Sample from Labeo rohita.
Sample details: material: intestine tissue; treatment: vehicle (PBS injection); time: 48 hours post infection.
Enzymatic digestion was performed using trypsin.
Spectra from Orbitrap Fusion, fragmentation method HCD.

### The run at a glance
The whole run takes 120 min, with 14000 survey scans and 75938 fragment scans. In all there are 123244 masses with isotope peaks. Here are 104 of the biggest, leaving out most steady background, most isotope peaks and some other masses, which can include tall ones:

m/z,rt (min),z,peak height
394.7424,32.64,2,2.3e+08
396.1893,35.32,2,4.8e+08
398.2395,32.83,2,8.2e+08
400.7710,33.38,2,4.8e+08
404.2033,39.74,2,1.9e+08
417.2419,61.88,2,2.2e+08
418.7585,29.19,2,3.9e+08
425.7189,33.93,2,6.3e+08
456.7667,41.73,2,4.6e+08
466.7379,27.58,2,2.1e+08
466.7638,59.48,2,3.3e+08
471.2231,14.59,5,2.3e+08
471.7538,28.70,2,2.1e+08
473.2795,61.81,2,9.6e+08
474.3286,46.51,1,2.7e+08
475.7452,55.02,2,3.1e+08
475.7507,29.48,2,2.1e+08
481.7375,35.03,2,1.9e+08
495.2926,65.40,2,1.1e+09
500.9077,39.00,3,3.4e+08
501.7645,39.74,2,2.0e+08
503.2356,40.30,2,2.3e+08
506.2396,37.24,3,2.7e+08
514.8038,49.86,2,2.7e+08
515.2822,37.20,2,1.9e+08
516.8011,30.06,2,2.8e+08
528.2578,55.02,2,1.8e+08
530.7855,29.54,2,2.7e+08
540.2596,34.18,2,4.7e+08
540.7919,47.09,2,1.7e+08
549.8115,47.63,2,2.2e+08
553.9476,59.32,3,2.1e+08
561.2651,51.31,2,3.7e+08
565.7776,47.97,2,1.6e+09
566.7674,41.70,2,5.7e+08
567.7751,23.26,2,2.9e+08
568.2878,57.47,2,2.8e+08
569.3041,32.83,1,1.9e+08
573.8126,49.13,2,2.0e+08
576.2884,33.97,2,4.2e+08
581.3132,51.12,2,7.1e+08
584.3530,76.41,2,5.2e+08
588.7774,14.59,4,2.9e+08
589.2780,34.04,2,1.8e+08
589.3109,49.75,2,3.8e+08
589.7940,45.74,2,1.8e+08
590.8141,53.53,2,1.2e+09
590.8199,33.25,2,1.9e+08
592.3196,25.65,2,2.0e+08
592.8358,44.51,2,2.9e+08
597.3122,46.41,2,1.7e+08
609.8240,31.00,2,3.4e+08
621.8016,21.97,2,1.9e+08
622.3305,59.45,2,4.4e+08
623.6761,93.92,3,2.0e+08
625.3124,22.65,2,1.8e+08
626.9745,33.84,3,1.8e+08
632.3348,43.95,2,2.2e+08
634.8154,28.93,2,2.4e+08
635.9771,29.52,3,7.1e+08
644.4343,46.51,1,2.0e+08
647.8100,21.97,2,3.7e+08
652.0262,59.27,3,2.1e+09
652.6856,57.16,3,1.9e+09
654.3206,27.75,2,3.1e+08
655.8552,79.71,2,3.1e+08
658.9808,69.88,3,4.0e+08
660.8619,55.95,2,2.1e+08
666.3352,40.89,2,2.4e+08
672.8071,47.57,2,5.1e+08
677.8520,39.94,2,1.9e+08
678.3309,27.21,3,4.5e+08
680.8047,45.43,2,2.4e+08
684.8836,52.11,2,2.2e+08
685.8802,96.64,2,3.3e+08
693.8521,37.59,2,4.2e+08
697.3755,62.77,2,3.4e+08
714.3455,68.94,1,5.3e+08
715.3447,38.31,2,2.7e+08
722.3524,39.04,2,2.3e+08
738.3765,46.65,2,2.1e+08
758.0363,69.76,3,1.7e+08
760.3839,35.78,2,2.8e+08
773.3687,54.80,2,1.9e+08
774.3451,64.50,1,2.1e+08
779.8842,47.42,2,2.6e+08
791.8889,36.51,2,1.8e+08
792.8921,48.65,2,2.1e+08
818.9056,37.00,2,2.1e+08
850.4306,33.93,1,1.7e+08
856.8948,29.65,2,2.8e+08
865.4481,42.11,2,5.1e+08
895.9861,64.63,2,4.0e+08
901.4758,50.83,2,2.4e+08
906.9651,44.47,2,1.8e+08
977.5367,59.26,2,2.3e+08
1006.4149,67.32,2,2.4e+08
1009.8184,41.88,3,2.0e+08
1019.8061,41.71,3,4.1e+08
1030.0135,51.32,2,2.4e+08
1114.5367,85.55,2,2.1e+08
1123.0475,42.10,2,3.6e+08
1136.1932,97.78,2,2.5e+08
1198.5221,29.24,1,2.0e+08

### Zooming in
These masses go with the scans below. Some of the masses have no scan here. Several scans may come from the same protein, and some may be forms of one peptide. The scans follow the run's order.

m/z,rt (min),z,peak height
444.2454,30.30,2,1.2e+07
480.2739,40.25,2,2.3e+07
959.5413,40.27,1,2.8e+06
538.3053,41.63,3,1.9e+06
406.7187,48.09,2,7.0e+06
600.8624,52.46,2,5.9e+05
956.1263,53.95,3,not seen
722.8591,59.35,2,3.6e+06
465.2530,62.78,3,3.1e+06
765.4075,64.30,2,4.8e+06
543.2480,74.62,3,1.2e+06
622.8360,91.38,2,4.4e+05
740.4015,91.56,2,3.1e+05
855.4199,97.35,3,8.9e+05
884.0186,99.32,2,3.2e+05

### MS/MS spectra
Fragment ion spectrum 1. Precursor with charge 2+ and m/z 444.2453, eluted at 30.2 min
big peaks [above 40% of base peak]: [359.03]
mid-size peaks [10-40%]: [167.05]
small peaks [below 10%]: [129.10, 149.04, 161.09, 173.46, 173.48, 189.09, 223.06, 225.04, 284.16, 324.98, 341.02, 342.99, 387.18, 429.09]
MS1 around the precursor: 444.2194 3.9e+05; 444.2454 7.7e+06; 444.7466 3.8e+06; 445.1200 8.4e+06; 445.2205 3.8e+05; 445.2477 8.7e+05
ID: KEEEKPK (about even, 60%)
Annotated peaks:
| m/z | ion |
|---|---|
| 387.18 | b3+ |
| 129.10 | y1-H2O+ |

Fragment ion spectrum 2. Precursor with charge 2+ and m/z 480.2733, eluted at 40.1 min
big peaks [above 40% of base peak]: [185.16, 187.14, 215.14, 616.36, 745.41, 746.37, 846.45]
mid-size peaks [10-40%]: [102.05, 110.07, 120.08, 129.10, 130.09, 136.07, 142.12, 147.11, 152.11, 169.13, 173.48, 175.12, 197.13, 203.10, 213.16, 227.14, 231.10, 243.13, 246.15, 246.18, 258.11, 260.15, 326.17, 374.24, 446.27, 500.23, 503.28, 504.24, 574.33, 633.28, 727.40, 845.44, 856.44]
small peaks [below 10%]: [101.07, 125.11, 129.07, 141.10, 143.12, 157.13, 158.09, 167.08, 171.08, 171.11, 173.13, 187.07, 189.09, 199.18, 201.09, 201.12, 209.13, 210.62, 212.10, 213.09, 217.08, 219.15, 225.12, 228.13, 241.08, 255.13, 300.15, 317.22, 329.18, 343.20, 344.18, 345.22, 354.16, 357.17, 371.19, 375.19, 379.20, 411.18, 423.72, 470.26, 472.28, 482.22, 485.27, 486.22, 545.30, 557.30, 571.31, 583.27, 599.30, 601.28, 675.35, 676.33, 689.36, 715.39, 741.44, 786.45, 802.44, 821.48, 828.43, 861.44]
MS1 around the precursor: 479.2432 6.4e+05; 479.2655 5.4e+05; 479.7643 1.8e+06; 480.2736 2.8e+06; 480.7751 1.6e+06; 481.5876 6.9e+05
ID: LTELEGAVK (almost certain, 99%)
Annotated peaks:
| m/z | ion |
|---|---|
| 147.11 | y1+ |
| 246.18 | y2+ |
| 317.22 | y3+ |
| 374.24 | y4+ |
| 503.28 | y5+ |
| 616.36 | y6+ |
| 745.41 | y7+ |
| 846.45 | y8+ |
| 215.14 | b2+ |
| 344.18 | b3+ |
| 129.10 | y1-H2O+ |
| 130.09 | y1-NH3+ |
| 485.27 | y5-H2O+ |
| 727.40 | y7-H2O+ |
| 197.13 | b2-H2O+ |
| 326.17 | b3-H2O+ |
| 187.14 | a2+ |
| 228.13 | internal-GAV |
| 258.11 | internal-EGA |
| 300.15 | internal-LEG |
| 357.17 | internal-EGAV |
| 371.19 | internal-LEGA |
| 102.05 | imm. E |

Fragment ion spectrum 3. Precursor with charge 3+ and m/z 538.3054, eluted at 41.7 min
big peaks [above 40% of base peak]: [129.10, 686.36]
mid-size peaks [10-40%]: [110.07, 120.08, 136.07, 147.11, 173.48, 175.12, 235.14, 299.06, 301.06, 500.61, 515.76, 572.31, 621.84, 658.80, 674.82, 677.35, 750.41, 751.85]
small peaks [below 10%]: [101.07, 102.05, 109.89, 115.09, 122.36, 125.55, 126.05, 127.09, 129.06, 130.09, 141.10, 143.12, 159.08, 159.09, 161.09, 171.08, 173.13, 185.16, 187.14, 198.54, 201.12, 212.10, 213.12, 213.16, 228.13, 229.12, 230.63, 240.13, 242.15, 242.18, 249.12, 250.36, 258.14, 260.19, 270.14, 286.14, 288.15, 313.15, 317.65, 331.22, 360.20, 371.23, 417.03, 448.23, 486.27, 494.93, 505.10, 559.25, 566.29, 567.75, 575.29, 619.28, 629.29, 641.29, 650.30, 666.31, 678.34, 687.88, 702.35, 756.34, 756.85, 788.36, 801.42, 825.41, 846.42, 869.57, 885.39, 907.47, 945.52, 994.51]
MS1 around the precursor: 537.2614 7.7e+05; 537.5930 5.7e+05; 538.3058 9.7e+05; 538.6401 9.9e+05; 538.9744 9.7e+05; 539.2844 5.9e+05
ID: LKEVILQVDDERR (almost certain, 99%)
Annotated peaks:
| m/z | ion |
|---|---|
| 175.12 | y1+ |
| 331.22 | y2+ |
| 230.63 | y3++ |
| 575.29 | y4+ |
| 288.15 | y4++ |
| 515.76 | y8++ |
| 572.31 | y9++ |
| 621.84 | y10++ |
| 686.36 | y11++ |
| 750.41 | y12++ |
| 500.61 | y12+++ |
| 242.18 | b2+ |
| 371.23 | b3+ |
| 677.35 | y11-H2O++ |
| 101.07 | imm. Q |
| 102.05 | imm. E |

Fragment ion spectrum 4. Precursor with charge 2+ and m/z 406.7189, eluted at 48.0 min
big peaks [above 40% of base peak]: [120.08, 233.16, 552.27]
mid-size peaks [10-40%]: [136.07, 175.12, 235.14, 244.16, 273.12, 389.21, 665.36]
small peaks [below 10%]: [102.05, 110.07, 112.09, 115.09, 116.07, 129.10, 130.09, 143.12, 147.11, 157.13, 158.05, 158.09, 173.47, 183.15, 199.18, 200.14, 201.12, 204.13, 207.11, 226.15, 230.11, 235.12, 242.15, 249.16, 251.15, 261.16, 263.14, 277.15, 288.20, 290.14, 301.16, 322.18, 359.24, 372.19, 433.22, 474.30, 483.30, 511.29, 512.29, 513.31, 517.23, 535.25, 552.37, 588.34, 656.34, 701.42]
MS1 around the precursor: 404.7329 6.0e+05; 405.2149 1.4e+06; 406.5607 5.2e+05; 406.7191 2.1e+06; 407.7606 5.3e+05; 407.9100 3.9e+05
ID: no confident match

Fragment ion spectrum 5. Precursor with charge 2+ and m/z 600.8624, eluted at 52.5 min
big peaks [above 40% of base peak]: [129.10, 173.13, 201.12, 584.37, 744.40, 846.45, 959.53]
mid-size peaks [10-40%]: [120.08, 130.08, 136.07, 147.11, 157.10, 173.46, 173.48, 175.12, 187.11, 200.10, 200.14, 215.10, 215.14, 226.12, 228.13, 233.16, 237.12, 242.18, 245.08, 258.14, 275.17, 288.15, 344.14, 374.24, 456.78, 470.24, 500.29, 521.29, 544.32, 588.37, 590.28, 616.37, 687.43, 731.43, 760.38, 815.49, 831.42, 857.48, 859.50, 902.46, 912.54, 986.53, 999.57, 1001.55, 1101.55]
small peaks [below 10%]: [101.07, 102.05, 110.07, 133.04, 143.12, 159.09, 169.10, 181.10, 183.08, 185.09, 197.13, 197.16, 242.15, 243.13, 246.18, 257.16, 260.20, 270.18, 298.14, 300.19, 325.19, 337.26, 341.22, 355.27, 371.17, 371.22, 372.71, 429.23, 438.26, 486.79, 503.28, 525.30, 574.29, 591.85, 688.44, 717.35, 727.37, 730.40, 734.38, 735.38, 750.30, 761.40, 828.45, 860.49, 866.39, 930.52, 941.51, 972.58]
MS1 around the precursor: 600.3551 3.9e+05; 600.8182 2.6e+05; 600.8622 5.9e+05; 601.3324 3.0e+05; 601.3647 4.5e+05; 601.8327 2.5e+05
Against scan 2, this peptide measures about 241.18 Da heavier. Recurring here: that scan's y1+, y2+, y4+, y5+, y6+ and y8+.
ID: LKLTELEGAVK (almost certain, 99%)
Annotated peaks:
| m/z | ion |
|---|---|
| 147.11 | y1+ |
| 246.18 | y2+ |
| 374.24 | y4+ |
| 503.28 | y5+ |
| 616.37 | y6+ |
| 846.45 | y8+ |
| 959.53 | y9+ |
| 544.32 | y10++ |
| 242.18 | b2+ |
| 355.27 | b3+ |
| 129.10 | y1-H2O+ |
| 130.08 | y1-NH3+ |
| 300.19 | y3-NH3+ |
| 828.45 | y8-H2O+ |
| 941.51 | y9-H2O+ |
| 337.26 | b3-H2O+ |
| 341.22 | b6-NH3++ |
| 591.85 | precursor-H2O++ |
| 102.05 | imm. E |
Looks chimeric with: TVSPQVSLLQK, 2+, precursor 600.35. Ions: b2+ 201.12, y2+ 275.17, b3+ 288.15, y5+ 588.37, y7+ 815.49, y8+ 912.54, y9+ 999.57

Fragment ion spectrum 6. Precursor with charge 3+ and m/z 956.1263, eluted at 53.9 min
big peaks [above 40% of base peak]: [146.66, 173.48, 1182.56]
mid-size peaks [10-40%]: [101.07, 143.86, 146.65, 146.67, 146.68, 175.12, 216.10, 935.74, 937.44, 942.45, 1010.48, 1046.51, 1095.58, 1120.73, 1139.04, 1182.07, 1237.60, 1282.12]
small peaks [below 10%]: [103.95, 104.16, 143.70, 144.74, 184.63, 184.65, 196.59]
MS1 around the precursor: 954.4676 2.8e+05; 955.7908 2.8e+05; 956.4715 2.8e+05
ID: not identified

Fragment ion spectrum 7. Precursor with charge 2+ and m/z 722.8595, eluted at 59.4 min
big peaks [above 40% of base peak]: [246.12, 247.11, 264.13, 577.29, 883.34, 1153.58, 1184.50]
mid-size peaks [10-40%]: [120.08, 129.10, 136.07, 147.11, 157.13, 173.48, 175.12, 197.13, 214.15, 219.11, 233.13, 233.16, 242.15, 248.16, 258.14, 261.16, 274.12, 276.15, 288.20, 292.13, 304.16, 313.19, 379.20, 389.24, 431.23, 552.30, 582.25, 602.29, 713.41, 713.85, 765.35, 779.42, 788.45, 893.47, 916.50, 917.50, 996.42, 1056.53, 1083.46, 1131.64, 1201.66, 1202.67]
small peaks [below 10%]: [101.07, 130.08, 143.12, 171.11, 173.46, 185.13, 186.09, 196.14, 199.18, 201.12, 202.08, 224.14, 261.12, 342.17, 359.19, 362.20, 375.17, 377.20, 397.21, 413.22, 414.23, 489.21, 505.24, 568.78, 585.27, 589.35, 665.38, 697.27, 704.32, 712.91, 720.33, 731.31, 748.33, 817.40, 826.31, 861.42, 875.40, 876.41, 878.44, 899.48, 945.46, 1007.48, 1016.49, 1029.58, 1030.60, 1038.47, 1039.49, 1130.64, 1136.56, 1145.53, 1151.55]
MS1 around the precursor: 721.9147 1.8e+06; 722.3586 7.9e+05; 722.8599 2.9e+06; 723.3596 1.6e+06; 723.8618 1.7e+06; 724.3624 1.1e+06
ID: QYPYNNLYLEK (almost certain, 99%)
Annotated peaks:
| m/z | ion |
|---|---|
| 147.11 | y1+ |
| 276.15 | y2+ |
| 389.24 | y3+ |
| 552.30 | y4+ |
| 665.38 | y5+ |
| 779.42 | y6+ |
| 893.47 | y7+ |
| 1056.53 | y8+ |
| 1153.58 | y9+ |
| 577.29 | y9++ |
| 292.13 | b2+ |
| 129.10 | y1-H2O+ |
| 130.08 | y1-NH3+ |
| 258.14 | y2-H2O+ |
| 1136.56 | y9-NH3+ |
| 568.78 | y9-NH3++ |
| 274.12 | b2-H2O+ |
| 875.40 | b7-H2O+ |
| 1038.47 | b8-H2O+ |
| 1151.55 | b9-H2O+ |
| 101.07 | a1+ |
| 264.13 | a2+ |
| 713.85 | precursor-H2O++ |
| 342.17 | internal-NNL |
| 375.17 | internal-PYN |
| 489.21 | internal-PYNN |
| 505.24 | internal-YNNL |
| 602.29 | internal-PYNNL |
| 765.35 | internal-PYNNLY |
| 136.07 | imm. Y |
Looks chimeric with: IFTSIGEDYDER, 2+, precursor 722.83. Ions: y1+ 175.12, b2+ 261.16, y2+ 304.16, b3+ 362.20, y4+ 582.25, y5+ 697.27, y6+ 826.31, y7+ 883.34, y8+ 996.42, y9+ 1083.46, y10+ 1184.50

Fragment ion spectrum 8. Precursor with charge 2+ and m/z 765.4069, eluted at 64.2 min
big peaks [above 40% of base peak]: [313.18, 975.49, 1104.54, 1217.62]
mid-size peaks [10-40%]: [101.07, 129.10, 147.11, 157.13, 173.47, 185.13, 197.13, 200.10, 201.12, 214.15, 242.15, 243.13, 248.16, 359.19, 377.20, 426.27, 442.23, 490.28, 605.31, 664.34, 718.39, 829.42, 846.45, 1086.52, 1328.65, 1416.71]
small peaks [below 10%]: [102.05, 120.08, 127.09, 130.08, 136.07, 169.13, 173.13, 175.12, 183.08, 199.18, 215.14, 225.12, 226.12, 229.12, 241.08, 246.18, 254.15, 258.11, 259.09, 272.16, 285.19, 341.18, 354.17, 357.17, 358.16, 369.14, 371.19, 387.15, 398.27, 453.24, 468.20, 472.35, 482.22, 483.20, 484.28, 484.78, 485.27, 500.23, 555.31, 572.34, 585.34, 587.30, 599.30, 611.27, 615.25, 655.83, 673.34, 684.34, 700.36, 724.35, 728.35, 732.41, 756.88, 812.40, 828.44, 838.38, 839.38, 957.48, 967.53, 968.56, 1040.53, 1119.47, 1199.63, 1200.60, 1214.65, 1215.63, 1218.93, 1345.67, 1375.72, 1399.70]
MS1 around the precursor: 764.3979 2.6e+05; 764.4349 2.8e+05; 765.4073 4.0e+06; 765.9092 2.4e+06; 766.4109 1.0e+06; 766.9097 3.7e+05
ID: IAQLEEQLDIETK (almost certain, 99%)
Annotated peaks:
| m/z | ion |
|---|---|
| 147.11 | y1+ |
| 248.16 | y2+ |
| 377.20 | y3+ |
| 490.28 | y4+ |
| 605.31 | y5+ |
| 718.39 | y6+ |
| 846.45 | y7+ |
| 975.49 | y8+ |
| 1104.54 | y9+ |
| 1217.62 | y10+ |
| 1345.67 | y11+ |
| 673.34 | y11++ |
| 1416.71 | y12+ |
| 185.13 | b2+ |
| 313.18 | b3+ |
| 426.27 | b4+ |
| 555.31 | b5+ |
| 812.40 | b7+ |
| 1040.53 | b9+ |
| 129.10 | y1-H2O+ |
| 130.08 | y1-NH3+ |
| 359.19 | y3-H2O+ |
| 587.30 | y5-H2O+ |
| 828.44 | y7-H2O+ |
| 829.42 | y7-NH3+ |
| 957.48 | y8-H2O+ |
| 1086.52 | y9-H2O+ |
| 1200.60 | y10-NH3+ |
| 1328.65 | y11-NH3+ |
| 664.34 | y11-H2O++ |
| 157.13 | a2+ |
| 285.19 | a3+ |
| 398.27 | a4+ |
| 756.88 | precursor-NH3++ |
| 200.10 | internal-AQ |
| 201.12 | internal-LD-CO |
| 214.15 | internal-QL-CO |
| 215.14 | internal-LE-CO |
| 225.12 | internal-LE-H2O |
| 229.12 | internal-LD |
| 241.08 | internal-EE-H2O |
| 242.15 | internal-QL |
| 243.13 | internal-LE |
| 258.11 | internal-EQ |
| 259.09 | internal-EE |
| 357.17 | internal-QLD |
| 358.16 | internal-DIE |
| 369.14 | internal-EEQ-H2O |
| 371.19 | internal-QLE |
| 387.15 | internal-EEQ |
| 442.23 | internal-AQLE |
| 500.23 | internal-QLEE |
| 101.07 | imm. Q |
| 102.05 | imm. E |

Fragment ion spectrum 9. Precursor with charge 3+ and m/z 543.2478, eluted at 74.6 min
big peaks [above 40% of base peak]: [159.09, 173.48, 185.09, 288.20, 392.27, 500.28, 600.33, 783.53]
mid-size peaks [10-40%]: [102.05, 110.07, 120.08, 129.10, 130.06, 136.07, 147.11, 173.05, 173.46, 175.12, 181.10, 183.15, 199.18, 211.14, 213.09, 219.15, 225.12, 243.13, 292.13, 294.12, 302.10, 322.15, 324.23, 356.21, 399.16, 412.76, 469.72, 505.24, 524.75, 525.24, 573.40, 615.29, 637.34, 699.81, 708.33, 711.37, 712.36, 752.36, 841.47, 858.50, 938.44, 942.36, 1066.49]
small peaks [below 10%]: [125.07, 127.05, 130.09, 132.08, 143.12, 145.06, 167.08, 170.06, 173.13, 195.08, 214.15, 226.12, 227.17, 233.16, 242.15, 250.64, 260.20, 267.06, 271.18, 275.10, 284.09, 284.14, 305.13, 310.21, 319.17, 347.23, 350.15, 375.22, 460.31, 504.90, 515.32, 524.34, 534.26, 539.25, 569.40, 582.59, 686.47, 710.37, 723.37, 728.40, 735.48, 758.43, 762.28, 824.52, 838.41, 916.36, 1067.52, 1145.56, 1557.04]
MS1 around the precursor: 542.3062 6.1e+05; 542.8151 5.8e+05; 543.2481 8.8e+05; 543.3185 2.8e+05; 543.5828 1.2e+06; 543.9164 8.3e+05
ID: DPWYQWDHPDLR (almost certain, 99%)
Annotated peaks:
| m/z | ion |
|---|---|
| 175.12 | y1+ |
| 288.20 | y2+ |
| 500.28 | y4+ |
| 250.64 | y4++ |
| 637.34 | y5+ |
| 319.17 | y5++ |
| 752.36 | y6+ |
| 938.44 | y7+ |
| 469.72 | y7++ |
| 1066.49 | y8+ |
| 615.29 | y9++ |
| 708.33 | y10++ |
| 213.09 | b2+ |
| 399.16 | b3+ |
| 271.18 | y2-NH3+ |
| 524.75 | y8-H2O++ |
| 525.24 | y8-NH3++ |
| 699.81 | y10-NH3++ |
| 195.08 | b2-H2O+ |
| 185.09 | a2+ |
| 350.15 | internal-DHP |
| 110.07 | imm. H |
| 136.07 | imm. Y |
| 159.09 | imm. W |
Looks chimeric with: DGEPILISLK, 2+, precursor 542.82. Ions: y1+ 147.11, b2+ 173.05, y2+ 260.20, b3+ 302.10, y3+ 347.23, y4+ 460.31, y5+ 573.40, y6+ 686.47, y7+ 783.53

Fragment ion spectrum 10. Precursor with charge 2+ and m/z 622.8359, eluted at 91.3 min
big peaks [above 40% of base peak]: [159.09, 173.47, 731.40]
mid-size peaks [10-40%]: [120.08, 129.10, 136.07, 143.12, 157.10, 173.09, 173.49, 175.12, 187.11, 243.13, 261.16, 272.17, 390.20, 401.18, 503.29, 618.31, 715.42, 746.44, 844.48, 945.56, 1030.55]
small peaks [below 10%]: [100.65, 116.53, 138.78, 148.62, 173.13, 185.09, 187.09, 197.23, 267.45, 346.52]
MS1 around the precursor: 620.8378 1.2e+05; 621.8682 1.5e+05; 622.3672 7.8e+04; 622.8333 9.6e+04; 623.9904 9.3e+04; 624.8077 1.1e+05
ID: DVWIIDLSQR (almost certain, 99%)
Annotated peaks:
| m/z | ion |
|---|---|
| 175.12 | y1+ |
| 390.20 | y3+ |
| 503.29 | y4+ |
| 618.31 | y5+ |
| 731.40 | y6+ |
| 844.48 | y7+ |
| 1030.55 | y8+ |
| 401.18 | b3+ |
| 187.11 | a2+ |
| 159.09 | imm. W |

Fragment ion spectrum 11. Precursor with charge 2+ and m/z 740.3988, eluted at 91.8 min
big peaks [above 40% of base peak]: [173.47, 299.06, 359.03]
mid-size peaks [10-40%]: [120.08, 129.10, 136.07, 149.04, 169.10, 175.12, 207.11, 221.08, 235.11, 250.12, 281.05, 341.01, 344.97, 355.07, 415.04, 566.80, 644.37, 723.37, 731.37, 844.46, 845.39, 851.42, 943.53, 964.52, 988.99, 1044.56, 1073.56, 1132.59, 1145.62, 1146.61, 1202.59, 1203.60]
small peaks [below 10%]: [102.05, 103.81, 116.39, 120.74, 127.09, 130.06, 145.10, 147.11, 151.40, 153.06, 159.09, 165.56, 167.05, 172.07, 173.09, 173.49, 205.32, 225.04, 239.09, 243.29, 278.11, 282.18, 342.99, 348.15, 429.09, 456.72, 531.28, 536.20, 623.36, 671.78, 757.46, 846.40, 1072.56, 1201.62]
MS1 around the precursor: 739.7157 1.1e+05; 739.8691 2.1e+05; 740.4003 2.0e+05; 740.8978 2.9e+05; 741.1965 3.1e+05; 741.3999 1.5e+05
ID: SFLPALQSVFQSR (almost certain, 99%)
Annotated peaks:
| m/z | ion |
|---|---|
| 175.12 | y1+ |
| 723.37 | y6+ |
| 851.42 | y7+ |
| 964.52 | y8+ |
| 1132.59 | y10+ |
| 566.80 | y10++ |
| 623.36 | y11++ |
| 235.11 | b2+ |
| 844.46 | b8+ |
| 943.53 | b9+ |
| 1072.56 | b10-H2O+ |
| 1073.56 | b10-NH3+ |
| 1201.62 | b11-NH3+ |
| 207.11 | a2+ |
| 282.18 | internal-LPA |
| 120.08 | imm. F |

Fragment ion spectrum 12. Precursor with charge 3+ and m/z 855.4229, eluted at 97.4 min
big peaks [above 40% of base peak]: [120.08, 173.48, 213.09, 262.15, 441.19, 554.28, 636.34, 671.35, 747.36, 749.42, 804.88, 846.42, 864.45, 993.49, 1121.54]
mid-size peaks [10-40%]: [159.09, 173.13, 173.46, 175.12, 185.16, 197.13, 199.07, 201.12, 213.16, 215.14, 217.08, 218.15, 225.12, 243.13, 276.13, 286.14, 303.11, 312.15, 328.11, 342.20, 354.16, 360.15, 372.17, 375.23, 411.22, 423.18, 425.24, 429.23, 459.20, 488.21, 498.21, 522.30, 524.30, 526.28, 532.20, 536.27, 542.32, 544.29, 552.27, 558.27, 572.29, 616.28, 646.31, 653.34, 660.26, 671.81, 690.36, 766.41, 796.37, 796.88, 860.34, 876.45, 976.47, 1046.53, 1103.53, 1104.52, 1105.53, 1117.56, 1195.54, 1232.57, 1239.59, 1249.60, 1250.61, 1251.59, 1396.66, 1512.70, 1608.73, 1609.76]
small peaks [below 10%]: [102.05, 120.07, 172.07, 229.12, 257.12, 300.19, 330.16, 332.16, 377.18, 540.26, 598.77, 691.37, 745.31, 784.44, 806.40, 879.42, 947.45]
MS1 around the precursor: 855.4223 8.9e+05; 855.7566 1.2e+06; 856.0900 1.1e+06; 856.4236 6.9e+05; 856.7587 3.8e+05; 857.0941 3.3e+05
ID: EIESLVIGDPDFQQEDLNFLSR (more likely than not, 75%)
Annotated peaks:
| m/z | ion |
|---|---|
| 175.12 | y1+ |
| 262.15 | y2+ |
| 375.23 | y3+ |
| 522.30 | y4+ |
| 636.34 | y5+ |
| 749.42 | y6+ |
| 864.45 | y7+ |
| 993.49 | y8+ |
| 1121.54 | y9+ |
| 1249.60 | y10+ |
| 1396.66 | y11+ |
| 1608.73 | y13+ |
| 804.88 | y13++ |
| 947.45 | y16++ |
| 243.13 | b2+ |
| 372.17 | b3+ |
| 459.20 | b4+ |
| 572.29 | b5+ |
| 671.35 | b6+ |
| 784.44 | b7+ |
| 976.47 | y8-NH3+ |
| 1103.53 | y9-H2O+ |
| 1104.52 | y9-NH3+ |
| 552.27 | y9-H2O++ |
| 1232.57 | y10-NH3+ |
| 747.36 | y12-H2O++ |
| 796.37 | y13-NH3++ |
| 225.12 | b2-H2O+ |
| 354.16 | b3-H2O+ |
| 441.19 | b4-H2O+ |
| 554.28 | b5-H2O+ |
| 653.34 | b6-H2O+ |
| 102.05 | a1+ |
| 215.14 | a2+ |
| 173.13 | internal-SL-CO |
| 185.16 | internal-LV-CO |
| 199.07 | internal-ES-H2O |
| 201.12 | internal-SL |
| 213.09 | internal-DP |
| 213.16 | internal-LV |
| 217.08 | internal-ES |
| 229.12 | internal-DL |
| 257.12 | internal-QQ |
| 276.13 | internal-FQ |
| 286.14 | internal-IGD |
| 300.19 | internal-SLV |
| 312.15 | internal-IES-H2O |
| 328.11 | internal-DPD |
| 330.16 | internal-IES |
| 360.15 | internal-PDF |
| 429.23 | internal-ESLV |
| 488.21 | internal-PDFQ |
| 745.31 | internal-PDFQQE |
| 120.08 | imm. F |
| 1105.53 | y9-NH3+ isotope |
| 1250.61 | y10+ isotope |

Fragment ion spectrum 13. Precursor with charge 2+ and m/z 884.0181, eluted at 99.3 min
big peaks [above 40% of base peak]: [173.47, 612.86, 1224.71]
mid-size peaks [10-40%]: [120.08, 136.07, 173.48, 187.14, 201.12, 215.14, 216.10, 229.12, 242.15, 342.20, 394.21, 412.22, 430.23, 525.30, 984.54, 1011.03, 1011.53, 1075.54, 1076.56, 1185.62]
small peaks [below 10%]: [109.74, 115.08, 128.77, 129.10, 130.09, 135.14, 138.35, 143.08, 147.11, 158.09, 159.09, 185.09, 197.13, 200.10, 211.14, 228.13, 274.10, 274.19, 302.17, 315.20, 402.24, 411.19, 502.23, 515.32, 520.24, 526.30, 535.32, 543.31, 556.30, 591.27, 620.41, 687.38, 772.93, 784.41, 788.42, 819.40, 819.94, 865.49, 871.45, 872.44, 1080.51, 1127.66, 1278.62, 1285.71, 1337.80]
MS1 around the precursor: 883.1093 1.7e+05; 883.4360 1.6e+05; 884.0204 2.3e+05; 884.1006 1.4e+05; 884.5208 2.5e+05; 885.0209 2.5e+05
ID: TLSQLPPVAAVLESLTK (highly likely, 90%)
Annotated peaks:
| m/z | ion |
|---|---|
| 147.11 | y1+ |
| 1127.66 | y11+ |
| 1224.71 | y12+ |
| 612.86 | y12++ |
| 1337.80 | y13+ |
| 215.14 | b2+ |
| 302.17 | b3+ |
| 430.23 | b4+ |
| 543.31 | b5+ |
| 129.10 | y1-H2O+ |
| 130.09 | y1-NH3+ |
| 197.13 | b2-H2O+ |
| 412.22 | b4-H2O+ |
| 525.30 | b5-H2O+ |
| 187.14 | a2+ |
| 515.32 | a5+ |
| 242.15 | internal-VAA |
| 342.20 | internal-VLE |
| 535.32 | internal-PPVAAV |

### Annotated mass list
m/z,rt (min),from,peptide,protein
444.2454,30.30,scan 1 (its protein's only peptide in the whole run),KEEEKPK (uncertain),"Ankyrin-2-like isoform X2 (A0A498NIJ5), if the peptide is right (rests on one peptide)"
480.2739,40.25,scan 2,LTELEGAVK,Myosin-9 (A0ABQ8MVL2)
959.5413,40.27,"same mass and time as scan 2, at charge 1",LTELEGAVK,Myosin-9 (A0ABQ8MVL2)
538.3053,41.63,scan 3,LKEVILQVDDERR,Myosin-9 (A0ABQ8MVL2)
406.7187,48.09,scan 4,unlabelled,-
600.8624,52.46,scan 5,LKLTELEGAVK,Myosin-9 (A0ABQ8MVL2)
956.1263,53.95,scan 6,unlabelled,-
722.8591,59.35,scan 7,QYPYNNLYLEK,"NADH dehydrogenase [ubiquinone] 1 beta subcomplex subunit 8, mitochondrial (A0A498LKL7)"
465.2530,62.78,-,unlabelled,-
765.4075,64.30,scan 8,IAQLEEQLDIETK,Myosin-9 (A0ABQ8MVL2)
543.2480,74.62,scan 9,DPWYQWDHPDLR,"NADH dehydrogenase [ubiquinone] 1 beta subcomplex subunit 8, mitochondrial (A0A498LKL7)"
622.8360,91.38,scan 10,DVWIIDLSQR,Nucleotide-binding oligomerization domain-containing protein 1 (A0ABQ8MW60)
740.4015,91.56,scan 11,SFLPALQSVFQSR,a variant or close relative of Nucleotide-binding oligomerization domain-containing protein 1 (A0ABQ8MW60)
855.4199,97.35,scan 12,EIESLVIGDPDFQQEDLNFLSR (uncertain),-
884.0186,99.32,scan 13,TLSQLPPVAAVLESLTK,"Hydroxyacid-oxoacid transhydrogenase, mitochondrial (A0A498NT75)"

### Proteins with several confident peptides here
- Scans 2, 3, 5 and 8: 4 peptides of Myosin-9 (H4Q32_027725, A0ABQ8MVL2). These scans cover residues 1636-1646, 1660-1672 and 1688-1700 of its 1880 residues.
- Scans 7 and 9: 2 peptides of NADH dehydrogenase [ubiquinone] 1 beta subcomplex subunit 8, mitochondrial (ROHU_011497, A0A498LKL7). These scans cover residues 99-110 and 172-182 of its 198 residues.
- Scans 10 and 11: 2 peptides of Nucleotide-binding oligomerization domain-containing protein 1 (H4Q32_031037, A0ABQ8MW60) or of its close relatives.